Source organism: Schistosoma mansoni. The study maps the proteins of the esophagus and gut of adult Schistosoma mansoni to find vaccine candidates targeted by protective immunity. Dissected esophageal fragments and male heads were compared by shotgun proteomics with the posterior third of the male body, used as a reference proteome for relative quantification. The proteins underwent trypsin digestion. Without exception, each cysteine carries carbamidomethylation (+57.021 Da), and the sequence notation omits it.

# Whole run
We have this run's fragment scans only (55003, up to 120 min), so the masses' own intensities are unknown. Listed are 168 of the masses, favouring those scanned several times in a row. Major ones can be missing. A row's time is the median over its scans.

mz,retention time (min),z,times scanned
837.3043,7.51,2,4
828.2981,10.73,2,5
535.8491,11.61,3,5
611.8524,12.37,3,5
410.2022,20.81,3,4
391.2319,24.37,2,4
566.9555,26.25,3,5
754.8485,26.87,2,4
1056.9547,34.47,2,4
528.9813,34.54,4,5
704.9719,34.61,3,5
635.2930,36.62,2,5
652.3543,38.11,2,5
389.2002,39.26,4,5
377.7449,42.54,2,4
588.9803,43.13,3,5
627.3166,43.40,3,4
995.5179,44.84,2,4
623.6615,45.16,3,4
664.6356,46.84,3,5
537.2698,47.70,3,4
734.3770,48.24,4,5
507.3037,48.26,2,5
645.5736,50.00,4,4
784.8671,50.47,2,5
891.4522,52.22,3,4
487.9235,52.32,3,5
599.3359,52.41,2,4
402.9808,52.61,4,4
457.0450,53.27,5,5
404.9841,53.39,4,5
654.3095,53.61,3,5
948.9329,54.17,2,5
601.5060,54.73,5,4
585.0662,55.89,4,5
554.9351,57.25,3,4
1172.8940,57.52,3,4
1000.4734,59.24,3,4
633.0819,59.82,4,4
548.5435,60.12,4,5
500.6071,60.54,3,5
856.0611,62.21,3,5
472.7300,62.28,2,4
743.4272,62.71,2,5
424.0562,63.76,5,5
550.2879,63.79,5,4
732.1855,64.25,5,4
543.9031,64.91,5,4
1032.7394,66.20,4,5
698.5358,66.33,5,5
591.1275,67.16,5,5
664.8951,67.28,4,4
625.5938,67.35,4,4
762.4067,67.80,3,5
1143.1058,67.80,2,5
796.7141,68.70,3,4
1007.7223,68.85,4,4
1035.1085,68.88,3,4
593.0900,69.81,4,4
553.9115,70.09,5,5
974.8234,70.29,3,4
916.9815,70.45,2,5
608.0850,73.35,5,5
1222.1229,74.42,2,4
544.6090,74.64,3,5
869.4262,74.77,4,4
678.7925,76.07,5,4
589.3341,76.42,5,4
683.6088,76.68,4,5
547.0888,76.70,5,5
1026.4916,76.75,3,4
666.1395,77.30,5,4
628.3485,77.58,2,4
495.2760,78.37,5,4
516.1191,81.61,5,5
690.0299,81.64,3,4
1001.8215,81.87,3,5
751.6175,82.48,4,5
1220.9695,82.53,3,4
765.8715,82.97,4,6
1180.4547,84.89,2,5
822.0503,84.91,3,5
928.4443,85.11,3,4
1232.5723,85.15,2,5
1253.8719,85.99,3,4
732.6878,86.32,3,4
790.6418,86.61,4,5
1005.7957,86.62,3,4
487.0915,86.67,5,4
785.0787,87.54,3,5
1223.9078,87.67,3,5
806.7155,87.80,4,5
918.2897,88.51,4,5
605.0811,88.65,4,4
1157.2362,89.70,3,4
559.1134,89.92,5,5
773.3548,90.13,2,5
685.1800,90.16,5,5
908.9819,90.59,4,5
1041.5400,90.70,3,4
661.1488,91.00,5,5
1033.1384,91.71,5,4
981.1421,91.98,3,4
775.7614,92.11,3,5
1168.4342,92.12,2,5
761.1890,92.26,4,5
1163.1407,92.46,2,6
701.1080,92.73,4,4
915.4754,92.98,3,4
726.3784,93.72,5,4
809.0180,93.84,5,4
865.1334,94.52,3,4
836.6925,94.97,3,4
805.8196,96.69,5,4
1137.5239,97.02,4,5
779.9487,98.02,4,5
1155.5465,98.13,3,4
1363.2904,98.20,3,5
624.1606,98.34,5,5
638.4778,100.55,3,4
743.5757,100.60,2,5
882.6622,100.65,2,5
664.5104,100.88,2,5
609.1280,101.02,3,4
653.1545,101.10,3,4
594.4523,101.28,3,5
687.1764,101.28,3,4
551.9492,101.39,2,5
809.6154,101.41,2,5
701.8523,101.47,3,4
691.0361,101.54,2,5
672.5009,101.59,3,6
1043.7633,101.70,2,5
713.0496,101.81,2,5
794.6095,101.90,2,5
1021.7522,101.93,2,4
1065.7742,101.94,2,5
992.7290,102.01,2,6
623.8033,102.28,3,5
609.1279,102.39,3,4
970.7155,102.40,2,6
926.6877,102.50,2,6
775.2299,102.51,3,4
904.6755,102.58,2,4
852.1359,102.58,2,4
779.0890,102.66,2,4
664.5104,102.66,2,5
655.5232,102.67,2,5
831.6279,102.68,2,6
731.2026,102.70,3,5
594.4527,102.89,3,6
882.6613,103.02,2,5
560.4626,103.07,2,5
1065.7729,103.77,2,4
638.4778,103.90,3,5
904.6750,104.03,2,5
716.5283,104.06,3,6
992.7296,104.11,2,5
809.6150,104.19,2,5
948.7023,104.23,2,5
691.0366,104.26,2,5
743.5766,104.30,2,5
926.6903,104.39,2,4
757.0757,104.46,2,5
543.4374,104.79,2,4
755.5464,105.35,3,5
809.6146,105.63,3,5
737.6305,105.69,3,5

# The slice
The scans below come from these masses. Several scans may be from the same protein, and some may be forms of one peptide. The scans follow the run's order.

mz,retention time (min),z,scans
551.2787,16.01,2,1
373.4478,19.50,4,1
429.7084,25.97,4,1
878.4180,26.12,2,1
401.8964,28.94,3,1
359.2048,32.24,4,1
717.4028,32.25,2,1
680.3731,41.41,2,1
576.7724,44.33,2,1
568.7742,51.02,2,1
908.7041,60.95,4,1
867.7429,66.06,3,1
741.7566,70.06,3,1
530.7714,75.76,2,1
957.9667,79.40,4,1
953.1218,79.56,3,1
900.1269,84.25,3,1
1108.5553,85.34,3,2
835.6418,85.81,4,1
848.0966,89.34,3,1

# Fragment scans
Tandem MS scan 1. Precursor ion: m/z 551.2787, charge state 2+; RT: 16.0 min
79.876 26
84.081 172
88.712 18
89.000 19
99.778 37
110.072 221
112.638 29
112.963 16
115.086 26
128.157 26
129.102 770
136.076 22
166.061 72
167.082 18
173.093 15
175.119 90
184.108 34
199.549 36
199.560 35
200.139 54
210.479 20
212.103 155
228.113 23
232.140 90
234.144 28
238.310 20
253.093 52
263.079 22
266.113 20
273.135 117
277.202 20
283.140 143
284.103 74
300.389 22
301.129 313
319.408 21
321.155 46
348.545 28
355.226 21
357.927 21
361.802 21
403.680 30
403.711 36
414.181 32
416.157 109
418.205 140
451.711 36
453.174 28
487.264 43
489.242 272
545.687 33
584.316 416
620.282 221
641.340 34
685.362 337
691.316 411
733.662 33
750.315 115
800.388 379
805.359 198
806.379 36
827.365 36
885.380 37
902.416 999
Call: AKPNAMAGEGR
Assignment confidence: almost certain
Other possibilities: none close
Ions assigned:
79.876 26 ?
84.081 172 Imm-K-NH3
88.712 18 ?
89.000 19 ?
99.778 37 ?
110.072 221 ?
112.638 29 ?
112.963 16 ?
115.086 26 ?
128.157 26 ?
129.102 770 ?
136.076 22 ?
166.061 72 ?
167.082 18 ?
173.093 15 ?
175.119 90 y1
184.108 34 ?
199.549 36 ?
199.560 35 ?
200.139 54 b2
210.479 20 ?
212.103 155 ?
228.113 23 ?
232.140 90 y2
234.144 28 ?
238.310 20 ?
253.093 52 ?
263.079 22 ?
266.113 20 ?
273.135 117 ?
277.202 20 ?
283.140 143 int(PNA)
284.103 74 ?
300.389 22 ?
301.129 313 ?
319.408 21 ?
321.155 46 ?
348.545 28 ?
355.226 21 ?
357.927 21 ?
361.802 21 ?
403.680 30 ?
403.711 36 ?
414.181 32 int(PNAM)
416.157 109 ?
418.205 140 y4
451.711 36 y9++
453.174 28 ?
487.264 43 ?
489.242 272 y5
545.687 33 ?
584.316 416 ?
620.282 221 y6
641.340 34 ?
685.362 337 ?
691.316 411 y7
733.662 33 ?
750.315 115 ?
800.388 379 ?
805.359 198 y8
806.379 36 ?
827.365 36 ?
885.380 37 y9-NH3
902.416 999 y9
Further peaks fit a co-eluting peptide: YHDTPPSQR (2+, m/z 550.76): b2 301.129, b3 416.157, y4 487.264, y5 584.316, y6 685.362, y7 800.388

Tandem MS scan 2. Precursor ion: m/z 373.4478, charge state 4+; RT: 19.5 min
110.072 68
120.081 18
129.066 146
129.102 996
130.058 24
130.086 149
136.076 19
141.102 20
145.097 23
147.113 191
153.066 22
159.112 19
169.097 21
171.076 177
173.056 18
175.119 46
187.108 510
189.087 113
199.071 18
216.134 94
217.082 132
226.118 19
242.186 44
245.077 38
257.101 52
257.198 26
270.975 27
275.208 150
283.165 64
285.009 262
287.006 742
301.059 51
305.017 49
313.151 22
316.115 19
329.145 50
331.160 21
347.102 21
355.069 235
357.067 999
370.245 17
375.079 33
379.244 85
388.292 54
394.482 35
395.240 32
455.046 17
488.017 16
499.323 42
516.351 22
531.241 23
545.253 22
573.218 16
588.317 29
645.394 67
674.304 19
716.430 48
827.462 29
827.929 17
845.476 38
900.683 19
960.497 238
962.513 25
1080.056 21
Call: TDVSKDEAEQIKK
Assignment confidence: almost certain
Other possibilities: none close
Ions assigned:
110.072 68 ?
120.081 18 ?
129.066 146 ?
129.102 996 y1-H2O
130.058 24 ?
130.086 149 y1-NH3
136.076 19 ?
141.102 20 ?
145.097 23 ?
147.113 191 y1
153.066 22 ?
159.112 19 ?
169.097 21 ?
171.076 177 ?
173.056 18 ?
175.119 46 ?
187.108 510 ?
189.087 113 a2
199.071 18 b2-H2O
216.134 94 ?
217.082 132 b2
226.118 19 ?
242.186 44 ?
245.077 38 ?
257.101 52 ?
257.198 26 y2-H2O
270.975 27 ?
275.208 150 y2
283.165 64 ?
285.009 262 ?
287.006 742 ?
301.059 51 ?
305.017 49 ?
313.151 22 ?
316.115 19 ?
329.145 50 ?
331.160 21 ?
347.102 21 ?
355.069 235 ?
357.067 999 ?
370.245 17 ?
375.079 33 ?
379.244 85 ?
388.292 54 y3
394.482 35 ?
395.240 32 ?
455.046 17 ?
488.017 16 ?
499.323 42 y4-NH3
516.351 22 y4
531.241 23 ?
545.253 22 ?
573.218 16 ?
588.317 29 y10++
645.394 67 y5
674.304 19 ?
716.430 48 y6
827.462 29 y7-H2O
827.929 17 ?
845.476 38 y7
900.683 19 ?
960.497 238 y8
962.513 25 ?
1080.056 21 ?

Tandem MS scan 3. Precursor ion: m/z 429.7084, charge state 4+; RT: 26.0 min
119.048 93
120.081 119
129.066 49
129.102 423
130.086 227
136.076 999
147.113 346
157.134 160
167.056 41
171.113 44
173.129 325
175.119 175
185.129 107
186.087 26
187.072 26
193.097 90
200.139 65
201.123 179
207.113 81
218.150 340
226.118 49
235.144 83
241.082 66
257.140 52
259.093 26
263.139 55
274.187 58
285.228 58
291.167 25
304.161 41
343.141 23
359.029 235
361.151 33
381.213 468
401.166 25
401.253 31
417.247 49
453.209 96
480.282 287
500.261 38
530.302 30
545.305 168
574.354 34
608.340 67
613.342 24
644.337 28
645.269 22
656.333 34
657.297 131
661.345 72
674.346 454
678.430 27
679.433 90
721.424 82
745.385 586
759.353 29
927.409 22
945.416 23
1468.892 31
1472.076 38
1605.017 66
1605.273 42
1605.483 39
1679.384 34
Call: DKKEEEEGYGAVYAK
Assignment confidence: almost certain
Other possibilities: none close
Ions assigned:
119.048 93 ?
120.081 119 ?
129.066 49 ?
129.102 423 y1-H2O
130.086 227 y1-NH3
136.076 999 Imm-Y
147.113 346 y1
157.134 160 ?
167.056 41 ?
171.113 44 ?
173.129 325 ?
175.119 175 ?
185.129 107 ?
186.087 26 ?
187.072 26 ?
193.097 90 ?
200.139 65 y2-H2O
201.123 179 y2-NH3
207.113 81 ?
218.150 340 y2
226.118 49 b2-H2O
235.144 83 ?
241.082 66 ?
257.140 52 ?
259.093 26 ?
263.139 55 ?
274.187 58 ?
285.228 58 ?
291.167 25 ?
304.161 41 ?
343.141 23 ?
359.029 235 ?
361.151 33 ?
381.213 468 y3
401.166 25 ?
401.253 31 ?
417.247 49 ?
453.209 96 ?
480.282 287 y4
500.261 38 ?
530.302 30 ?
545.305 168 ?
574.354 34 ?
608.340 67 y6
613.342 24 ?
644.337 28 ?
645.269 22 ?
656.333 34 ?
657.297 131 ?
661.345 72 ?
674.346 454 ?
678.430 27 ?
679.433 90 ?
721.424 82 ?
745.385 586 ?
759.353 29 b6
927.409 22 b8-H2O
945.416 23 b8
1468.892 31 ?
1472.076 38 ?
1605.017 66 ?
1605.273 42 ?
1605.483 39 ?
1679.384 34 ?
Further peaks fit a co-eluting peptide: LAEQLER (2+, m/z 429.74): y1 175.119, b2 185.129, y2 304.161, y3 417.247, y4 545.305, y5 674.346, y6 745.385

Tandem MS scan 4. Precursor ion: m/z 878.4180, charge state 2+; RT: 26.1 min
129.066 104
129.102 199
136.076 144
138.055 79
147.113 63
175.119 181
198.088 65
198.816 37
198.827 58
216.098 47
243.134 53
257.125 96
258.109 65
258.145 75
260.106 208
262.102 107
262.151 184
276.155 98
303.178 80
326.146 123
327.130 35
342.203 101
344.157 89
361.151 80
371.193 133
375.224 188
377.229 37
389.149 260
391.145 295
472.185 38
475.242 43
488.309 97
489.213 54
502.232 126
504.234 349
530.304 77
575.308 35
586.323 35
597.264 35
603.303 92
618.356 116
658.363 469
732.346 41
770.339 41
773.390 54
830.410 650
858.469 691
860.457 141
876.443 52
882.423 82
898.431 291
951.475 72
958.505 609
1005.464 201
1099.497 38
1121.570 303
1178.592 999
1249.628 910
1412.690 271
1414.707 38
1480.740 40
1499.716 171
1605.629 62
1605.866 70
Call: GAQSYAGYKGDQNIQR
Assignment confidence: highly likely
Other possibilities: none close
Ions assigned:
129.066 104 b2
129.102 199 ?
136.076 144 Imm-Y
138.055 79 ?
147.113 63 ?
175.119 181 y1
198.088 65 int(QS-H2O)
198.816 37 ?
198.827 58 ?
216.098 47 int(QS)
243.134 53 ?
257.125 96 b3
258.109 65 ?
258.145 75 ?
260.106 208 ?
262.102 107 ?
262.151 184 ?
276.155 98 ?
303.178 80 y2
326.146 123 b4-H2O
327.130 35 b4-NH3
342.203 101 ?
344.157 89 b4
361.151 80 ?
371.193 133 ?
375.224 188 ?
377.229 37 ?
389.149 260 ?
391.145 295 ?
472.185 38 ?
475.242 43 ?
488.309 97 ?
489.213 54 b5-H2O
502.232 126 ?
504.234 349 ?
530.304 77 y4
575.308 35 ?
586.323 35 ?
597.264 35 ?
603.303 92 ?
618.356 116 ?
658.363 469 y5
732.346 41 ?
770.339 41 ?
773.390 54 y6
830.410 650 y7
858.469 691 ?
860.457 141 ?
876.443 52 ?
882.423 82 ?
898.431 291 ?
951.475 72 ?
958.505 609 y8
1005.464 201 ?
1099.497 38 ?
1121.570 303 y9
1178.592 999 y10
1249.628 910 y11
1412.690 271 y12
1414.707 38 ?
1480.740 40 ?
1499.716 171 y13
1605.629 62 ?
1605.866 70 ?

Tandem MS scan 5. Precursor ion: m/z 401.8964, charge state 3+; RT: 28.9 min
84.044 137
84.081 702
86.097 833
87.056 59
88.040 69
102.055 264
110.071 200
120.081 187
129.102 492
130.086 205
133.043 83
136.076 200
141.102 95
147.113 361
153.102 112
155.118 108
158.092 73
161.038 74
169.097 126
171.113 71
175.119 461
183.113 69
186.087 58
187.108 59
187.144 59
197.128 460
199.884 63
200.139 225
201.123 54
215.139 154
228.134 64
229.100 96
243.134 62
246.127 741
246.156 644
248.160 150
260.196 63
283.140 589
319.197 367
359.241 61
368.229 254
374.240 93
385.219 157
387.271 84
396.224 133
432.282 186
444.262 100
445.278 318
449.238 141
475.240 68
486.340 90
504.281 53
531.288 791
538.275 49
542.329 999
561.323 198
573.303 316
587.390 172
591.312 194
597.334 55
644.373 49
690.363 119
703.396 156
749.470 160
Call: KFVESAPANIK
Assignment confidence: almost certain
Other possibilities: none close
Ions assigned:
84.044 137 Imm-E-H2O
84.081 702 Imm-K-NH3
86.097 833 Imm-L/I
87.056 59 Imm-N
88.040 69 ?
102.055 264 Imm-E
110.071 200 ?
120.081 187 Imm-F
129.102 492 y1-H2O
130.086 205 y1-NH3
133.043 83 ?
136.076 200 ?
141.102 95 ?
147.113 361 y1
153.102 112 ?
155.118 108 ?
158.092 73 ?
161.038 74 ?
169.097 126 ?
171.113 71 ?
175.119 461 ?
183.113 69 ?
186.087 58 ?
187.108 59 ?
187.144 59 ?
197.128 460 ?
199.884 63 ?
200.139 225 ?
201.123 54 ?
215.139 154 ?
228.134 64 ?
229.100 96 ?
243.134 62 ?
246.127 741 ?
246.156 644 ?
248.160 150 ?
260.196 63 y2
283.140 589 int(PAN)
319.197 367 ?
359.241 61 ?
368.229 254 ?
374.240 93 y3
385.219 157 ?
387.271 84 ?
396.224 133 precursor-NH3+++
432.282 186 ?
444.262 100 ?
445.278 318 y4
449.238 141 ?
475.240 68 ?
486.340 90 ?
504.281 53 b4
531.288 791 ?
538.275 49 ?
542.329 999 y5
561.323 198 ?
573.303 316 b5-H2O
587.390 172 ?
591.312 194 b5
597.334 55 ?
644.373 49 ?
690.363 119 ?
703.396 156 ?
749.470 160 ?

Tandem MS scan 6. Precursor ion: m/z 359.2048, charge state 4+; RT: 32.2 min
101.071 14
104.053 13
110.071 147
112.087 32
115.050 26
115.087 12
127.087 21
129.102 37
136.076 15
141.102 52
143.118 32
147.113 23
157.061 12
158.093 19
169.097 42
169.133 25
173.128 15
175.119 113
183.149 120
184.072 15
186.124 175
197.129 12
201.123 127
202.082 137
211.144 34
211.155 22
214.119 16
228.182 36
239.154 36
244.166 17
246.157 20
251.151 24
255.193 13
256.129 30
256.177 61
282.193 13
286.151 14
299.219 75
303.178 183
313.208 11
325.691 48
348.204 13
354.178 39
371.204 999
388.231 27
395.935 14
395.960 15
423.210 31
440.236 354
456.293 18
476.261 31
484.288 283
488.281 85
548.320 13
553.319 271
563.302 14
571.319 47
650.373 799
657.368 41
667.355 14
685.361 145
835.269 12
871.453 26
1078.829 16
Call: RVDISNVPLHGAR
Assignment confidence: almost certain
Other possibilities: none close
Ions assigned:
101.071 14 ?
104.053 13 ?
110.071 147 Imm-H
112.087 32 Imm-R-NH3
115.050 26 ?
115.087 12 ?
127.087 21 ?
129.102 37 ?
136.076 15 ?
141.102 52 ?
143.118 32 ?
147.113 23 ?
157.061 12 ?
158.093 19 y1-NH3
169.097 42 ?
169.133 25 int(VP-CO)
173.128 15 int(IS-CO)
175.119 113 y1
183.149 120 int(PL-CO)
184.072 15 int(SN-H2O)
186.124 175 int(NV-CO)
197.129 12 int(VP)
201.123 127 int(IS)
202.082 137 int(SN)
211.144 34 int(PL)
211.155 22 ?
214.119 16 int(NV)
228.182 36 a2
239.154 36 ?
244.166 17 ?
246.157 20 y2
251.151 24 int(LH)
255.193 13 ?
256.129 30 ?
256.177 61 b2
282.193 13 ?
286.151 14 y3-NH3
299.219 75 ?
303.178 183 y3
313.208 11 ?
325.691 48 y6++
348.204 13 int(PLH)
354.178 39 b3-NH3
371.204 999 b3
388.231 27 ?
395.935 14 ?
395.960 15 ?
423.210 31 y4-NH3
440.236 354 y4
456.293 18 a4
476.261 31 int(PLHGA)
484.288 283 b4
488.281 85 ?
548.320 13 ?
553.319 271 y5
563.302 14 ?
571.319 47 b5
650.373 799 y6
657.368 41 a6
667.355 14 b6-H2O
685.361 145 b6
835.269 12 ?
871.453 26 ?
1078.829 16 ?

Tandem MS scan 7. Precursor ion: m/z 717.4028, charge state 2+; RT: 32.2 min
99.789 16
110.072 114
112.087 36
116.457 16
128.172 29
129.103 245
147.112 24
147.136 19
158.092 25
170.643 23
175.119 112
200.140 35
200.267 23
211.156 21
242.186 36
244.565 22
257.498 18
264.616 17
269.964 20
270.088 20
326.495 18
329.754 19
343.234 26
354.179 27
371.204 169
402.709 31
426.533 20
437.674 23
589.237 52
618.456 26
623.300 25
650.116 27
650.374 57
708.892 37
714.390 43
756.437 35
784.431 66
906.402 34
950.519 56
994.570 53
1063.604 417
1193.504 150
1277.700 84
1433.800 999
Same neutral mass as scan 6, at another charge and at about the same time. Recurring here: scan 6's b3, y1 and y6.
Call: RVDISNVPLHGAR
Assignment confidence: almost certain
Other possibilities: none close
Ions assigned:
99.789 16 ?
110.072 114 Imm-H
112.087 36 Imm-R-NH3
116.457 16 ?
128.172 29 ?
129.103 245 ?
147.112 24 ?
147.136 19 ?
158.092 25 y1-NH3
170.643 23 ?
175.119 112 y1
200.140 35 ?
200.267 23 ?
211.156 21 ?
242.186 36 ?
244.565 22 ?
257.498 18 ?
264.616 17 ?
269.964 20 ?
270.088 20 ?
326.495 18 ?
329.754 19 ?
343.234 26 ?
354.179 27 b3-NH3
371.204 169 b3
402.709 31 ?
426.533 20 ?
437.674 23 ?
589.237 52 ?
618.456 26 ?
623.300 25 ?
650.116 27 ?
650.374 57 y6
708.892 37 precursor-NH3++
714.390 43 ?
756.437 35 a7
784.431 66 b7
906.402 34 ?
950.519 56 y9
994.570 53 b9
1063.604 417 y10
1193.504 150 ?
1277.700 84 y12
1433.800 999 precursor

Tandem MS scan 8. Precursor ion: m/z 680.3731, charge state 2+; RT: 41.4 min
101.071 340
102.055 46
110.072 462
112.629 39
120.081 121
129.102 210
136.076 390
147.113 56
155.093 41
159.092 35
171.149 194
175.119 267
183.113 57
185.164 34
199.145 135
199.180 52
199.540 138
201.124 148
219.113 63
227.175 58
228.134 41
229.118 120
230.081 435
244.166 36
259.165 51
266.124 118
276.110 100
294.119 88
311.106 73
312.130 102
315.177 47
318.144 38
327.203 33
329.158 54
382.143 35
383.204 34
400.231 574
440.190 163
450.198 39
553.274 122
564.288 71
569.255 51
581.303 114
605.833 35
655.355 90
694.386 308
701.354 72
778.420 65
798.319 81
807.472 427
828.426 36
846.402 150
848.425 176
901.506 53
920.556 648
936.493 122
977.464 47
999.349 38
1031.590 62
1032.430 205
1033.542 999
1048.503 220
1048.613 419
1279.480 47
Call: SSHQLLLSGVYR
Assignment confidence: almost certain
Other possibilities: none close
Ions assigned:
101.071 340 Imm-Q
102.055 46 ?
110.072 462 Imm-H
112.629 39 ?
120.081 121 ?
129.102 210 ?
136.076 390 Imm-Y
147.113 56 ?
155.093 41 ?
159.092 35 ?
171.149 194 ?
175.119 267 y1
183.113 57 ?
185.164 34 ?
199.145 135 ?
199.180 52 ?
199.540 138 ?
201.124 148 ?
219.113 63 ?
227.175 58 ?
228.134 41 ?
229.118 120 ?
230.081 435 ?
244.166 36 ?
259.165 51 ?
266.124 118 ?
276.110 100 ?
294.119 88 b3-H2O
311.106 73 ?
312.130 102 b3
315.177 47 ?
318.144 38 ?
327.203 33 ?
329.158 54 ?
382.143 35 ?
383.204 34 ?
400.231 574 ?
440.190 163 b4
450.198 39 ?
553.274 122 b5
564.288 71 ?
569.255 51 ?
581.303 114 y5
605.833 35 ?
655.355 90 ?
694.386 308 y6
701.354 72 ?
778.420 65 ?
798.319 81 ?
807.472 427 y7
828.426 36 ?
846.402 150 ?
848.425 176 ?
901.506 53 ?
920.556 648 y8
936.493 122 ?
977.464 47 ?
999.349 38 ?
1031.590 62 y9-NH3
1032.430 205 ?
1033.542 999 ?
1048.503 220 ?
1048.613 419 y9
1279.480 47 ?
Further peaks fit a co-eluting peptide: YM[+15.9949]AEFSVDPQR (2+, m/z 679.81): b2 311.106, b3 382.143, y3 400.231, y6 701.354, y7 848.425, y8 977.464, y9 1048.503

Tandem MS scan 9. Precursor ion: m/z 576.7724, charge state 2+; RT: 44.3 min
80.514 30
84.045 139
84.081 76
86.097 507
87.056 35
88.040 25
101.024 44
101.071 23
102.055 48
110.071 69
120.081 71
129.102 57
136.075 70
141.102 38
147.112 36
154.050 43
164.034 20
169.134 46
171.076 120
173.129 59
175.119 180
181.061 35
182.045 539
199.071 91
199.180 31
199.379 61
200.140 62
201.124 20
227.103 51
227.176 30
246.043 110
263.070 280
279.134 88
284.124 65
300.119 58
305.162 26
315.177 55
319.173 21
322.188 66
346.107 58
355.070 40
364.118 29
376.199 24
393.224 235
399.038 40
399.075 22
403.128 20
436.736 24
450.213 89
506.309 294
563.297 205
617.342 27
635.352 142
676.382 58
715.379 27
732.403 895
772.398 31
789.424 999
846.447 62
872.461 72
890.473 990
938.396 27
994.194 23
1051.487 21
Call: DM[+15.9949]TGPEIAFR
Assignment confidence: almost certain
Other possibilities: none close
Ions assigned:
80.514 30 ?
84.045 139 Imm-E-H2O
84.081 76 ?
86.097 507 Imm-L/I
87.056 35 ?
88.040 25 a1
101.024 44 ?
101.071 23 ?
102.055 48 Imm-E
110.071 69 ?
120.081 71 Imm-F
129.102 57 ?
136.075 70 ?
141.102 38 ?
147.112 36 ?
154.050 43 ?
164.034 20 ?
169.134 46 ?
171.076 120 ?
173.129 59 ?
175.119 180 y1
181.061 35 ?
182.045 539 ?
199.071 91 b2-CH4SO
199.180 31 ?
199.379 61 ?
200.140 62 ?
201.124 20 ?
227.103 51 int(PE)
227.176 30 ?
246.043 110 ?
263.070 280 b2
279.134 88 ?
284.124 65 int(GPE)
300.119 58 b3-CH4SO
305.162 26 y2-NH3
315.177 55 ?
319.173 21 ?
322.188 66 y2
346.107 58 b3-H2O
355.070 40 ?
364.118 29 b3
376.199 24 y3-NH3
393.224 235 y3
399.038 40 ?
399.075 22 ?
403.128 20 b4-H2O
436.736 24 y8-H2O++
450.213 89 ?
506.309 294 y4
563.297 205 ?
617.342 27 y5-H2O
635.352 142 y5
676.382 58 ?
715.379 27 y6-NH3
732.403 895 y6
772.398 31 y7-NH3
789.424 999 y7
846.447 62 ?
872.461 72 y8-H2O
890.473 990 y8
938.396 27 ?
994.194 23 ?
1051.487 21 ?

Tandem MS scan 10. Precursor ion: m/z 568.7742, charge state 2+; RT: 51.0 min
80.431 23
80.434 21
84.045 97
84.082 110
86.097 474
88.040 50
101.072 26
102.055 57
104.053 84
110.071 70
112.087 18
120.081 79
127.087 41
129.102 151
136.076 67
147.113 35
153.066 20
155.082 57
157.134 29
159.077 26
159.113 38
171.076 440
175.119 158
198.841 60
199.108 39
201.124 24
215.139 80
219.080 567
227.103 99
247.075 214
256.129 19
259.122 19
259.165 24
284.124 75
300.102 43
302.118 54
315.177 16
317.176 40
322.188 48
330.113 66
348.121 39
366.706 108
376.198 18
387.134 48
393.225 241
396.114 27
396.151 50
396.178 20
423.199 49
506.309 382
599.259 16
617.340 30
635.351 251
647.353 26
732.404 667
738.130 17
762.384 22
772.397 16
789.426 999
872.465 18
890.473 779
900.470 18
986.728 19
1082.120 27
Compared with scan 9, the neutral mass is about 16.00 Da lighter. Shared peaks include that scan's y1, y2, y3, y4, y5, y6, y7 and y8. Moved by the same mass: that scan's b2 to 247.075, b3 to 348.121.
Call: DMTGPEIAFR
Assignment confidence: almost certain
Other possibilities: none close
Ions assigned:
80.431 23 ?
80.434 21 ?
84.045 97 Imm-E-H2O
84.082 110 ?
86.097 474 Imm-L/I
88.040 50 a1
101.072 26 ?
102.055 57 Imm-E
104.053 84 Imm-M
110.071 70 ?
112.087 18 Imm-R-NH3
120.081 79 Imm-F
127.087 41 int(GP-CO)
129.102 151 ?
136.076 67 ?
147.113 35 ?
153.066 20 ?
155.082 57 int(GP)
157.134 29 ?
159.077 26 int(TG)
159.113 38 ?
171.076 440 ?
175.119 158 y1
198.841 60 ?
199.108 39 int(PE-CO)
201.124 24 ?
215.139 80 ?
219.080 567 a2
227.103 99 int(PE)
247.075 214 b2
256.129 19 int(TGP)
259.122 19 ?
259.165 24 ?
284.124 75 int(GPE)
300.102 43 ?
302.118 54 ?
315.177 16 ?
317.176 40 ?
322.188 48 y2
330.113 66 b3-H2O
348.121 39 b3
366.706 108 y6++
376.198 18 y3-NH3
387.134 48 b4-H2O
393.225 241 y3
396.114 27 ?
396.151 50 ?
396.178 20 ?
423.199 49 ?
506.309 382 y4
599.259 16 ?
617.340 30 y5-H2O
635.351 251 y5
647.353 26 ?
732.404 667 y6
738.130 17 ?
762.384 22 ?
772.397 16 y7-NH3
789.426 999 y7
872.465 18 y8-H2O
890.473 779 y8
900.470 18 ?
986.728 19 ?
1082.120 27 ?

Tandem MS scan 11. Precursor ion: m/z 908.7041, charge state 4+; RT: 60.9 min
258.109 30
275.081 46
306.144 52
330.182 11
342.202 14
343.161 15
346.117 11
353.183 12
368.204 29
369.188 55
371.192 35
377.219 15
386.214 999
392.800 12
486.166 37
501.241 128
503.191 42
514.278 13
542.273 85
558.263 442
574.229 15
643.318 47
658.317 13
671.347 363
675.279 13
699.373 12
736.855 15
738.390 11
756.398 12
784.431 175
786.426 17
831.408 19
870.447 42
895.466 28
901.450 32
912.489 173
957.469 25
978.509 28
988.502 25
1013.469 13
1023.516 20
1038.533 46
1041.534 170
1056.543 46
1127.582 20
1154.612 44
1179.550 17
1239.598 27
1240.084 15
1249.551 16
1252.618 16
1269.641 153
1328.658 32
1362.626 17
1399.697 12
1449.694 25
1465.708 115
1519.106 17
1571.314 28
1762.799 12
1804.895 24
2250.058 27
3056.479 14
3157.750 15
Call: YAAVHTLNSVASNHPAAVTACNLDLEQLIGDPNR
Assignment confidence: almost certain
Other possibilities: none close
Ions assigned:
258.109 30 int(EQ)
275.081 46 int(CN)
306.144 52 b3
330.182 11 ?
342.202 14 int(LDL)
343.161 15 int(NLD)
346.117 11 int(ACN)
353.183 12 int(LEQ-H2O)
368.204 29 y3-H2O
369.188 55 y3-NH3
371.192 35 int(LEQ)
377.219 15 ?
386.214 999 y3
392.800 12 ?
486.166 37 ?
501.241 128 y4
503.191 42 int(CNLD)
514.278 13 a5
542.273 85 b5
558.263 442 y5
574.229 15 ?
643.318 47 b6
658.317 13 ?
671.347 363 y6
675.279 13 ?
699.373 12 ?
736.855 15 ?
738.390 11 b7-H2O
756.398 12 b7
784.431 175 y7
786.426 17 ?
831.408 19 ?
870.447 42 b8
895.466 28 y8-NH3
901.450 32 ?
912.489 173 y8
957.469 25 b9
978.509 28 ?
988.502 25 b20++
1013.469 13 ?
1023.516 20 y9-H2O
1038.533 46 b10-H2O
1041.534 170 y9
1056.543 46 b10
1127.582 20 b11
1154.612 44 y10
1179.550 17 ?
1239.598 27 b24++
1240.084 15 ?
1249.551 16 ?
1252.618 16 y11-NH3
1269.641 153 y11
1328.658 32 b13
1362.626 17 ?
1399.697 12 ?
1449.694 25 ?
1465.708 115 b14
1519.106 17 ?
1571.314 28 ?
1762.799 12 ?
1804.895 24 ?
2250.058 27 b22
3056.479 14 ?
3157.750 15 ?

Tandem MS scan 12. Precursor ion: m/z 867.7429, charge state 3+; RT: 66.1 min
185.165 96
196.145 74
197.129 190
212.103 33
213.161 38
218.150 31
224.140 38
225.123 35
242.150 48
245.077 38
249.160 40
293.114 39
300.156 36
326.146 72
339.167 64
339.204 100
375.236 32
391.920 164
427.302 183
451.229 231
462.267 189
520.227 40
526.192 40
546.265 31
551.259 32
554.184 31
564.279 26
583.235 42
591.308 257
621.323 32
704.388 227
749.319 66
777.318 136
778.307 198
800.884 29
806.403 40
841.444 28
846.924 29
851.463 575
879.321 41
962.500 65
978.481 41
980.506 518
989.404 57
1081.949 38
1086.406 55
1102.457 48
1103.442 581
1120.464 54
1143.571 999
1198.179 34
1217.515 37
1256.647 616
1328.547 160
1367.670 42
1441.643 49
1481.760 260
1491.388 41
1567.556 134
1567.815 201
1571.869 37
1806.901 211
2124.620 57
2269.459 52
Call: QLDEDGHPNNPQLYEFLESSLR
Assignment confidence: almost certain
Other possibilities: none close
Ions assigned:
185.165 96 ?
196.145 74 ?
197.129 190 ?
212.103 33 int(PN)
213.161 38 ?
218.150 31 ?
224.140 38 b2-H2O
225.123 35 b2-NH3
242.150 48 b2
245.077 38 int(DE)
249.160 40 ?
293.114 39 int(YE)
300.156 36 ?
326.146 72 int(PNN)
339.167 64 b3-H2O
339.204 100 int(PQL)
375.236 32 y3
391.920 164 ?
427.302 183 ?
451.229 231 ?
462.267 189 y4
520.227 40 ?
526.192 40 ?
546.265 31 ?
551.259 32 int(PNNPQ)
554.184 31 ?
564.279 26 ?
583.235 42 b5-H2O
591.308 257 y5
621.323 32 ?
704.388 227 y6
749.319 66 ?
777.318 136 b7-H2O
778.307 198 b7-NH3
800.884 29 ?
806.403 40 ?
841.444 28 ?
846.924 29 y14-NH3++
851.463 575 y7
879.321 41 ?
962.500 65 y8-H2O
978.481 41 ?
980.506 518 y8
989.404 57 b9-NH3
1081.949 38 ?
1086.406 55 ?
1102.457 48 b10-H2O
1103.442 581 b10-NH3
1120.464 54 b10
1143.571 999 y9
1198.179 34 ?
1217.515 37 b11
1256.647 616 y10
1328.547 160 b12-NH3
1367.670 42 y11-NH3
1441.643 49 b13-NH3
1481.760 260 y12
1491.388 41 ?
1567.556 134 ?
1567.815 201 ?
1571.869 37 ?
1806.901 211 y15
2124.620 57 ?
2269.459 52 ?

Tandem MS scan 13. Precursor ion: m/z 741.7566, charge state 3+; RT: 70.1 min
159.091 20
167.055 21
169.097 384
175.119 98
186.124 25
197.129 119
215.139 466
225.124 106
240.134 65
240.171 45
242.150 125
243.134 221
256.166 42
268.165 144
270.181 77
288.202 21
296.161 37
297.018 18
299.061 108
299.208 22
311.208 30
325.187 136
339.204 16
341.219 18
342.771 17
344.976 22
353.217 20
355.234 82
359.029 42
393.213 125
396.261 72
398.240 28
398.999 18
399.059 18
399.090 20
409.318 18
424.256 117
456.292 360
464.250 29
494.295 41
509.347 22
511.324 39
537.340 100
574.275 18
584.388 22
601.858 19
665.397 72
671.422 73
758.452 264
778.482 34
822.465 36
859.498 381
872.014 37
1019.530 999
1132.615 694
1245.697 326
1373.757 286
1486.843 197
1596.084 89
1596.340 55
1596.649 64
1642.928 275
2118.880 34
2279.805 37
Call: ELAPAVGVLQLLCTSSKPALR
Assignment confidence: almost certain
Other possibilities: none close
Ions assigned:
159.091 20 ?
167.055 21 ?
169.097 384 int(AP)
175.119 98 y1
186.124 25 ?
197.129 119 ?
215.139 466 a2
225.124 106 b2-H2O
240.134 65 int(APA)
240.171 45 ?
242.150 125 int(LQ)
243.134 221 b2
256.166 42 int(VGV)
268.165 144 int(PAV)
270.181 77 int(GVL)
288.202 21 y2
296.161 37 b3-H2O
297.018 18 ?
299.061 108 ?
299.208 22 ?
311.208 30 ?
325.187 136 int(PAVG)
339.204 16 int(APAV)
341.219 18 int(VLQ)
342.771 17 ?
344.976 22 ?
353.217 20 int(LAPA)
355.234 82 int(LQL)
359.029 42 ?
393.213 125 b4-H2O
396.261 72 ?
398.240 28 int(GVLQ)
398.999 18 ?
399.059 18 ?
399.090 20 ?
409.318 18 ?
424.256 117 int(PAVGV)
456.292 360 y4
464.250 29 b5-H2O
494.295 41 ?
509.347 22 ?
511.324 39 ?
537.340 100 int(PAVGVL)
574.275 18 ?
584.388 22 y5
601.858 19 ?
665.397 72 ?
671.422 73 y6
758.452 264 y7
778.482 34 ?
822.465 36 ?
859.498 381 y8
872.014 37 ?
1019.530 999 y9
1132.615 694 y10
1245.697 326 y11
1373.757 286 y12
1486.843 197 y13
1596.084 89 ?
1596.340 55 ?
1596.649 64 ?
1642.928 275 y15
2118.880 34 ?
2279.805 37 ?

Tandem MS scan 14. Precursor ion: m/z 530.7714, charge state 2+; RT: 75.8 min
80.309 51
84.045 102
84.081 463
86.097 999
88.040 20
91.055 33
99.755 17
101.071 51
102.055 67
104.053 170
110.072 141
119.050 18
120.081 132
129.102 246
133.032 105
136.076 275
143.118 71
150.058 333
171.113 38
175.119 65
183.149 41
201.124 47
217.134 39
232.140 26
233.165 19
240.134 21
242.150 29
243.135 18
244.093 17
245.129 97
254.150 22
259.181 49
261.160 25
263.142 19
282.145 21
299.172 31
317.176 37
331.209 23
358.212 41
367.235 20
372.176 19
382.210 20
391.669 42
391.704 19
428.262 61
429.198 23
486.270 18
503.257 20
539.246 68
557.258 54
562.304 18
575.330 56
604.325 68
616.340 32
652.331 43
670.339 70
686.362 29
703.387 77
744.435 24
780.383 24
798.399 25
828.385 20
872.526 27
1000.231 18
Call: QGLEELAGLM
Assignment confidence: almost certain
Other possibilities: none close
Ions assigned:
80.309 51 ?
84.045 102 Imm-E-H2O
84.081 463 ?
86.097 999 Imm-L/I
88.040 20 ?
91.055 33 ?
99.755 17 ?
101.071 51 a1
102.055 67 Imm-E
104.053 170 Imm-M
110.072 141 ?
119.050 18 ?
120.081 132 ?
129.102 246 ?
133.032 105 ?
136.076 275 ?
143.118 71 ?
150.058 333 y1
171.113 38 ?
175.119 65 ?
183.149 41 ?
201.124 47 ?
217.134 39 ?
232.140 26 ?
233.165 19 ?
240.134 21 ?
242.150 29 int(LAG)
243.135 18 ?
244.093 17 ?
245.129 97 ?
254.150 22 ?
259.181 49 ?
261.160 25 ?
263.142 19 y2
282.145 21 b3-NH3
299.172 31 b3
317.176 37 ?
331.209 23 ?
358.212 41 ?
367.235 20 ?
372.176 19 int(LEE)
382.210 20 ?
391.669 42 ?
391.704 19 ?
428.262 61 ?
429.198 23 int(GLEE)
486.270 18 ?
503.257 20 ?
539.246 68 b5-H2O
557.258 54 b5
562.304 18 ?
575.330 56 ?
604.325 68 ?
616.340 32 ?
652.331 43 b6-H2O
670.339 70 b6
686.362 29 ?
703.387 77 ?
744.435 24 ?
780.383 24 b8-H2O
798.399 25 b8
828.385 20 ?
872.526 27 ?
1000.231 18 ?

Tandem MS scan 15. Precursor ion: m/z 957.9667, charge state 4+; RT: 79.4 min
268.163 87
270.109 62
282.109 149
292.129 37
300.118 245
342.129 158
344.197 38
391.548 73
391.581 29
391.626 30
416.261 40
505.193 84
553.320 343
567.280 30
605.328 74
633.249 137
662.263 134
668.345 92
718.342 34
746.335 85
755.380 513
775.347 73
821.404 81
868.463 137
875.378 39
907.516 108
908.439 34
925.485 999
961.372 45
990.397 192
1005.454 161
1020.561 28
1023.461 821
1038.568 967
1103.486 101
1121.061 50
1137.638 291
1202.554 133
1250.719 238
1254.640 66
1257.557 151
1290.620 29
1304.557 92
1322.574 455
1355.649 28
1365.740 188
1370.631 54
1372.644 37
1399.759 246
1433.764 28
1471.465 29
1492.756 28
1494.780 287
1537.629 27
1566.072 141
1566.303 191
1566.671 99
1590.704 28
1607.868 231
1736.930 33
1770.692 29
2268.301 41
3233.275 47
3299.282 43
Call: FTIKDTDSDPSDPGLPDEYQLEDLVLGISDHIQR
Assignment confidence: almost certain
Other possibilities: none close
Ions assigned:
268.163 87 int(PGL)
270.109 62 int(DPG)
282.109 149 int(SDP-H2O)
292.129 37 int(YQ)
300.118 245 int(SDP)
342.129 158 int(PDE)
344.197 38 b3-H2O
391.548 73 ?
391.581 29 ?
391.626 30 ?
416.261 40 y3
505.193 84 int(PDEY)
553.320 343 y4
567.280 30 int(PSDPGL)
605.328 74 b5
633.249 137 int(PDEYQ)
662.263 134 ?
668.345 92 y5
718.342 34 ?
746.335 85 int(PDEYQL)
755.380 513 y6
775.347 73 ?
821.404 81 b7
868.463 137 y7
875.378 39 ?
907.516 108 ?
908.439 34 b8
925.485 999 y8
961.372 45 ?
990.397 192 ?
1005.454 161 b9-H2O
1020.561 28 y9-H2O
1023.461 821 b9
1038.568 967 y9
1103.486 101 b10-NH3
1121.061 50 ?
1137.638 291 y10
1202.554 133 ?
1250.719 238 y11
1254.640 66 ?
1257.557 151 ?
1290.620 29 ?
1304.557 92 b12-H2O
1322.574 455 b12
1355.649 28 ?
1365.740 188 y12
1370.631 54 ?
1372.644 37 ?
1399.759 246 ?
1433.764 28 ?
1471.465 29 ?
1492.756 28 ?
1494.780 287 y13
1537.629 27 ?
1566.072 141 ?
1566.303 191 ?
1566.671 99 ?
1590.704 28 ?
1607.868 231 y14
1736.930 33 ?
1770.692 29 ?
2268.301 41 ?
3233.275 47 ?
3299.282 43 ?

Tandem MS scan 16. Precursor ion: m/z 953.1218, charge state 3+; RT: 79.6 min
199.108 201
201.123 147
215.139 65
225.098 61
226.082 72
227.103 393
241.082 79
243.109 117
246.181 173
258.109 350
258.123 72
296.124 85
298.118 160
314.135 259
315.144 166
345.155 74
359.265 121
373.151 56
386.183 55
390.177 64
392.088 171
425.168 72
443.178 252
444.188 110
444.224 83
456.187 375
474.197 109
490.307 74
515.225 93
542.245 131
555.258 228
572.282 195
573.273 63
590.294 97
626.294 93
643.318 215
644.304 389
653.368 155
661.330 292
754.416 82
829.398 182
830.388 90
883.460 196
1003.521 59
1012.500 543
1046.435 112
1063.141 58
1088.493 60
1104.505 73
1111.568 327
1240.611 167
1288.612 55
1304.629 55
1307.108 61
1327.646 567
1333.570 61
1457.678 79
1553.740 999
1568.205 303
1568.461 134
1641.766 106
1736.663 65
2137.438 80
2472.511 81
Call: QNFTVAWQELSPESEVEETYMLVK
Assignment confidence: almost certain
Other possibilities: none close
Ions assigned:
199.108 201 int(PE-CO)
201.123 147 int(TV)
215.139 65 ?
225.098 61 b2-H2O
226.082 72 b2-NH3
227.103 393 int(PE)
241.082 79 ?
243.109 117 b2
246.181 173 y2
258.109 350 int(QE)
258.123 72 int(AW)
296.124 85 int(SPE-H2O)
298.118 160 ?
314.135 259 int(SPE)
315.144 166 int(WQ)
345.155 74 ?
359.265 121 y3
373.151 56 b3-NH3
386.183 55 int(AWQ)
390.177 64 b3
392.088 171 ?
425.168 72 ?
443.178 252 int(PESE)
444.188 110 int(WQE)
444.224 83 ?
456.187 375 ?
474.197 109 b4-NH3
490.307 74 y4
515.225 93 int(AWQE)
542.245 131 int(PESEV)
555.258 228 ?
572.282 195 b5-H2O
573.273 63 ?
590.294 97 b5
626.294 93 ?
643.318 215 b6-H2O
644.304 389 b6-NH3
653.368 155 y5
661.330 292 b6
754.416 82 y6
829.398 182 b7-H2O
830.388 90 b7-NH3
883.460 196 y7
1003.521 59 ?
1012.500 543 y8
1046.435 112 ?
1063.141 58 ?
1088.493 60 ?
1104.505 73 b9
1111.568 327 y9
1240.611 167 y10
1288.612 55 ?
1304.629 55 b11
1307.108 61 ?
1327.646 567 y11
1333.570 61 ?
1457.678 79 ?
1553.740 999 y13
1568.205 303 ?
1568.461 134 ?
1641.766 106 ?
1736.663 65 ?
2137.438 80 ?
2472.511 81 ?

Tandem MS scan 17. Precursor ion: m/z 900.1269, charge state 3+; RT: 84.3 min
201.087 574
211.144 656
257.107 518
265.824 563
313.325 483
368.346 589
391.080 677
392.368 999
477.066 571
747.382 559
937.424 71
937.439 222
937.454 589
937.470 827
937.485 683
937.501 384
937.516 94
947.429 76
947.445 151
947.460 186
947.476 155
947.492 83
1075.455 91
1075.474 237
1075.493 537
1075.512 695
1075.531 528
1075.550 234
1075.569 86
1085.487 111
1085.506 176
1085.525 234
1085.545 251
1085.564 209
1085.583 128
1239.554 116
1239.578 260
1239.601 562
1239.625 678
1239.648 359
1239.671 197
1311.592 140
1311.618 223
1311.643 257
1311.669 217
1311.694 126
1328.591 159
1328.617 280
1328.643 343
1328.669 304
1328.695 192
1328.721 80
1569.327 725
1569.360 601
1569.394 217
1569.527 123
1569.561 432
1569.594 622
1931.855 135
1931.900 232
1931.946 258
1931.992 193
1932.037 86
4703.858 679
Call: RIQDSFAEQLASIPEFSDLGSIFK
Assignment confidence: about even
Other possibilities: none close
Ions assigned:
201.087 574 ?
211.144 656 ?
257.107 518 ?
265.824 563 ?
313.325 483 ?
368.346 589 ?
391.080 677 ?
392.368 999 ?
477.066 571 ?
747.382 559 b6
937.424 71 ?
937.439 222 ?
937.454 589 ?
937.470 827 ?
937.485 683 ?
937.501 384 ?
937.516 94 ?
947.429 76 ?
947.445 151 ?
947.460 186 b8
947.476 155 ?
947.492 83 ?
1075.455 91 ?
1075.474 237 ?
1075.493 537 ?
1075.512 695 b9
1075.531 528 ?
1075.550 234 ?
1075.569 86 ?
1085.487 111 ?
1085.506 176 ?
1085.525 234 ?
1085.545 251 ?
1085.564 209 ?
1085.583 128 ?
1239.554 116 ?
1239.578 260 ?
1239.601 562 ?
1239.625 678 y11
1239.648 359 ?
1239.671 197 ?
1311.592 140 ?
1311.618 223 ?
1311.643 257 ?
1311.669 217 ?
1311.694 126 ?
1328.591 159 ?
1328.617 280 ?
1328.643 343 ?
1328.669 304 b12-H2O
1328.695 192 ?
1328.721 80 ?
1569.327 725 ?
1569.360 601 ?
1569.394 217 ?
1569.527 123 ?
1569.561 432 ?
1569.594 622 ?
1931.855 135 ?
1931.900 232 ?
1931.946 258 ?
1931.992 193 ?
1932.037 86 ?
4703.858 679 ?

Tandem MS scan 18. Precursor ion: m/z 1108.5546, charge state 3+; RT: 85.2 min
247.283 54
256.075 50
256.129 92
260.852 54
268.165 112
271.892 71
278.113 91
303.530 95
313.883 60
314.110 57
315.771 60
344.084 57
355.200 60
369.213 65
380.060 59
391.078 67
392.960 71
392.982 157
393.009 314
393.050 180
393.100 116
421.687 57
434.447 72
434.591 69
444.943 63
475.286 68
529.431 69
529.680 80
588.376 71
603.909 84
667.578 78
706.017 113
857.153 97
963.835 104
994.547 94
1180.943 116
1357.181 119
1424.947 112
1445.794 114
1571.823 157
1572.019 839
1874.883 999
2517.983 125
Call: YNSPAVTYVLVELPEDLECHSATFINTLK
Assignment confidence: about even
Other possibilities: none close
Ions assigned:
247.283 54 ?
256.075 50 ?
256.129 92 int(SPA)
260.852 54 ?
268.165 112 int(PAV)
271.892 71 ?
278.113 91 b2
303.530 95 ?
313.883 60 ?
314.110 57 ?
315.771 60 ?
344.084 57 ?
355.200 60 ?
369.213 65 int(PAVT)
380.060 59 ?
391.078 67 ?
392.960 71 ?
392.982 157 ?
393.009 314 ?
393.050 180 ?
393.100 116 ?
421.687 57 ?
434.447 72 ?
434.591 69 ?
444.943 63 ?
475.286 68 y4
529.431 69 ?
529.680 80 ?
588.376 71 y5
603.909 84 ?
667.578 78 ?
706.017 113 ?
857.153 97 ?
963.835 104 ?
994.547 94 y9
1180.943 116 ?
1357.181 119 ?
1424.947 112 ?
1445.794 114 ?
1571.823 157 y28-H2O++
1572.019 839 ?
1874.883 999 y16
2517.983 125 ?

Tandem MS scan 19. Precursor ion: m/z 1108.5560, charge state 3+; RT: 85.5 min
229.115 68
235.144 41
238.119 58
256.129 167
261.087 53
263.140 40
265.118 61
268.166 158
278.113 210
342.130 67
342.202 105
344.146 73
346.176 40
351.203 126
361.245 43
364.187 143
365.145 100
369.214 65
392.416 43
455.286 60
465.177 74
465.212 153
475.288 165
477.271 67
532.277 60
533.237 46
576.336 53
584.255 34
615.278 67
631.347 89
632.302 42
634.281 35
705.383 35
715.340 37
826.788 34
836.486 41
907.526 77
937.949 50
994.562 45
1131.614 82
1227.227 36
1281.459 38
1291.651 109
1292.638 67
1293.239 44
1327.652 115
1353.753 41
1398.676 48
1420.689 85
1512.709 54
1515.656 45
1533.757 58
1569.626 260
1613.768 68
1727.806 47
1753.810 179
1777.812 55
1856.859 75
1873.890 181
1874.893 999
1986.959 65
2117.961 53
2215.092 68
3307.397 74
Call: YNSPAVTYVLVELPEDLECHSATFINTLK
Assignment confidence: almost certain
Other possibilities: none close
Ions assigned:
229.115 68 ?
235.144 41 int(YV-CO)
238.119 58 int(SPA-H2O)
256.129 167 int(SPA)
261.087 53 b2-NH3
263.140 40 int(YV)
265.118 61 int(TY)
268.166 158 int(PAV)
278.113 210 b2
342.130 67 int(PED)
342.202 105 int(LVE)
344.146 73 ?
346.176 40 int(VTY-H2O)
351.203 126 ?
361.245 43 y3
364.187 143 int(VTY)
365.145 100 b3
369.214 65 int(PAVT)
392.416 43 ?
455.286 60 int(LVEL)
465.177 74 ?
465.212 153 ?
475.288 165 y4
477.271 67 int(TYVL)
532.277 60 int(PAVTY)
533.237 46 b5
576.336 53 ?
584.255 34 int(PEDLE)
615.278 67 b6-NH3
631.347 89 int(PAVTYV)
632.302 42 b6
634.281 35 ?
705.383 35 ?
715.340 37 b7-H2O
826.788 34 ?
836.486 41 y7
907.526 77 y8
937.949 50 y16++
994.562 45 y9
1131.614 82 y10
1227.227 36 ?
1281.459 38 ?
1291.651 109 y11
1292.638 67 ?
1293.239 44 ?
1327.652 115 ?
1353.753 41 ?
1398.676 48 ?
1420.689 85 y12
1512.709 54 ?
1515.656 45 ?
1533.757 58 y13
1569.626 260 ?
1613.768 68 ?
1727.806 47 ?
1753.810 179 ?
1777.812 55 ?
1856.859 75 y16-H2O
1873.890 181 ?
1874.893 999 y16
1986.959 65 ?
2117.961 53 ?
2215.092 68 ?
3307.397 74 ?

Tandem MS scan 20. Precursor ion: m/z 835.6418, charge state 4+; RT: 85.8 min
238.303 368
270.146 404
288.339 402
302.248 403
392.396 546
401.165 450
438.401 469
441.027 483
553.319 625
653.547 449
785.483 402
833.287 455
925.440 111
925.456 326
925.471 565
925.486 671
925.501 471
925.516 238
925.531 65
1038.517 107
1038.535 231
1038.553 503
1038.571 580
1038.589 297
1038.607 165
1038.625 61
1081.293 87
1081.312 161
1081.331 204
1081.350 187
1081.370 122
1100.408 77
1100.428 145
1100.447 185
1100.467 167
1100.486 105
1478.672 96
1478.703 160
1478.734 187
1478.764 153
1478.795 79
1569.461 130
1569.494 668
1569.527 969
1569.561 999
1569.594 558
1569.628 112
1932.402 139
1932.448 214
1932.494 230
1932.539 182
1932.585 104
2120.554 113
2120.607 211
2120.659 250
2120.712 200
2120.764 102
Relative to scan 15, the neutral mass is about 489.30 Da lighter. Recurring here: that scan's y4, y8 and y9. Shifted by that mass: scan 15's b12 to 833.287 (b8 here).
Call: DTDSDPSDPGLPDEYQLEDLVLGISDHIQR
Assignment confidence: about even
Other possibilities: none close
Ions assigned:
238.303 368 ?
270.146 404 ?
288.339 402 ?
302.248 403 ?
392.396 546 ?
401.165 450 ?
438.401 469 ?
441.027 483 ?
553.319 625 y4
653.547 449 ?
785.483 402 ?
833.287 455 b8
925.440 111 ?
925.456 326 ?
925.471 565 ?
925.486 671 y8
925.501 471 ?
925.516 238 ?
925.531 65 ?
1038.517 107 ?
1038.535 231 ?
1038.553 503 ?
1038.571 580 y9
1038.589 297 ?
1038.607 165 ?
1038.625 61 ?
1081.293 87 ?
1081.312 161 ?
1081.331 204 ?
1081.350 187 ?
1081.370 122 ?
1100.408 77 ?
1100.428 145 ?
1100.447 185 b11
1100.467 167 ?
1100.486 105 ?
1478.672 96 ?
1478.703 160 ?
1478.734 187 ?
1478.764 153 ?
1478.795 79 ?
1569.461 130 ?
1569.494 668 ?
1569.527 969 ?
1569.561 999 ?
1569.594 558 ?
1569.628 112 ?
1932.402 139 ?
1932.448 214 ?
1932.494 230 ?
1932.539 182 ?
1932.585 104 ?
2120.554 113 ?
2120.607 211 ?
2120.659 250 ?
2120.712 200 ?
2120.764 102 ?

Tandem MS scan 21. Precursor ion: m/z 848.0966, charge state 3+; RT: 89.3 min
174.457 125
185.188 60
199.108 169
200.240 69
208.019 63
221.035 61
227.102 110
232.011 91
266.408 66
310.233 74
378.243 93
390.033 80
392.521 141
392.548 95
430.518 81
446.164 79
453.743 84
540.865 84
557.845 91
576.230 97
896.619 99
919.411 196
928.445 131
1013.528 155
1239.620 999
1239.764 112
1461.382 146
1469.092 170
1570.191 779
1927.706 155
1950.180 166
Call: IQDSFAEQLASIPEFSDLGSIFK
Assignment confidence: about even
Other possibilities: none close
Ions assigned:
174.457 125 ?
185.188 60 ?
199.108 169 ?
200.240 69 ?
208.019 63 ?
221.035 61 ?
227.102 110 ?
232.011 91 ?
266.408 66 ?
310.233 74 ?
378.243 93 ?
390.033 80 ?
392.521 141 ?
392.548 95 ?
430.518 81 ?
446.164 79 ?
453.743 84 ?
540.865 84 ?
557.845 91 ?
576.230 97 int(PEFSD)
896.619 99 ?
919.411 196 b8
928.445 131 ?
1013.528 155 y9
1239.620 999 y11
1239.764 112 ?
1461.382 146 ?
1469.092 170 ?
1570.191 779 ?
1927.706 155 ?
1950.180 166 ?

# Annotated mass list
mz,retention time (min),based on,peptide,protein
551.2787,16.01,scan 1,AKPNAMAGEGR,Coatomer subunit gamma (G4V6J3)
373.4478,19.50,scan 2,TDVSKDEAEQIKK,"Mitochondrial 60S ribosomal protein L7/L12,putative (G4LVG9)"
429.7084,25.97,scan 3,DKKEEEEGYGAVYAK,Coatomer subunit gamma (G4V6J3)
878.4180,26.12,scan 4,GAQSYAGYKGDQNIQR,Putative sj-Ts1 (G4VLL6)
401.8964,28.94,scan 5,KFVESAPANIK,"Mitochondrial 60S ribosomal protein L7/L12,putative (G4LVG9)"
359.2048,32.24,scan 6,RVDISNVPLHGAR,Putative sj-Ts1 (G4VLL6)
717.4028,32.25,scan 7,RVDISNVPLHGAR,Putative sj-Ts1 (G4VLL6)
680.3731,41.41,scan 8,SSHQLLLSGVYR,Coatomer subunit gamma (G4V6J3)
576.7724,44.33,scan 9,DM[+15.9949]TGPEIAFR,Coatomer subunit gamma (G4V6J3)
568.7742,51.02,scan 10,DMTGPEIAFR,Coatomer subunit gamma (G4V6J3)
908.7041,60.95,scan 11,YAAVHTLNSVASNHPAAVTACNLDLEQLIGDPNR,Coatomer subunit gamma (G4V6J3)
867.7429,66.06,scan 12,QLDEDGHPNNPQLYEFLESSLR,Coatomer subunit gamma (G4V6J3)
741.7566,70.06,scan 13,ELAPAVGVLQLLCTSSKPALR,Coatomer subunit gamma (G4V6J3)
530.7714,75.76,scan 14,QGLEELAGLM,Putative sj-Ts1 (G4VLL6)
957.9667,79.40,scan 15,FTIKDTDSDPSDPGLPDEYQLEDLVLGISDHIQR,Coatomer subunit gamma (G4V6J3)
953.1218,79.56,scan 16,QNFTVAWQELSPESEVEETYMLVK,Coatomer subunit gamma (G4V6J3)
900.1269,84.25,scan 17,RIQDSFAEQLASIPEFSDLGSIFK (uncertain),"Coatomer subunit gamma (G4V6J3), if the peptide is right"
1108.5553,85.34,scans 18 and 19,YNSPAVTYVLVELPEDLECHSATFINTLK,Coatomer subunit gamma (G4V6J3)
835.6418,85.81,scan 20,DTDSDPSDPGLPDEYQLEDLVLGISDHIQR (uncertain),"Coatomer subunit gamma (G4V6J3), if the peptide is right"
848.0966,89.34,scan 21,IQDSFAEQLASIPEFSDLGSIFK (uncertain),"Coatomer subunit gamma (G4V6J3), if the peptide is right"

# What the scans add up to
- Scans 1, 3, 8, 9, 10, 11, 12, 13, 15, 16 and 19: 10 peptides of Coatomer subunit gamma (G4V6J3). These scans cover residues 13-27, 118-127, 245-266, 290-344, 613-623, 727-789, 793-816 and 848-859 of its 908 residues. Scans 17, 18, 20 and 21 may belong here too.
- Scans 2 and 5: 2 peptides of Mitochondrial 60S ribosomal protein L7/L12,putative (G4LVG9). These scans cover residues 146-169 of its 181 residues.
- Scans 4, 6, 7 and 14: 3 peptides of Putative sj-Ts1 (G4VLL6). These scans cover residues 30-45, 52-64 and 72-81 of its 81 residues.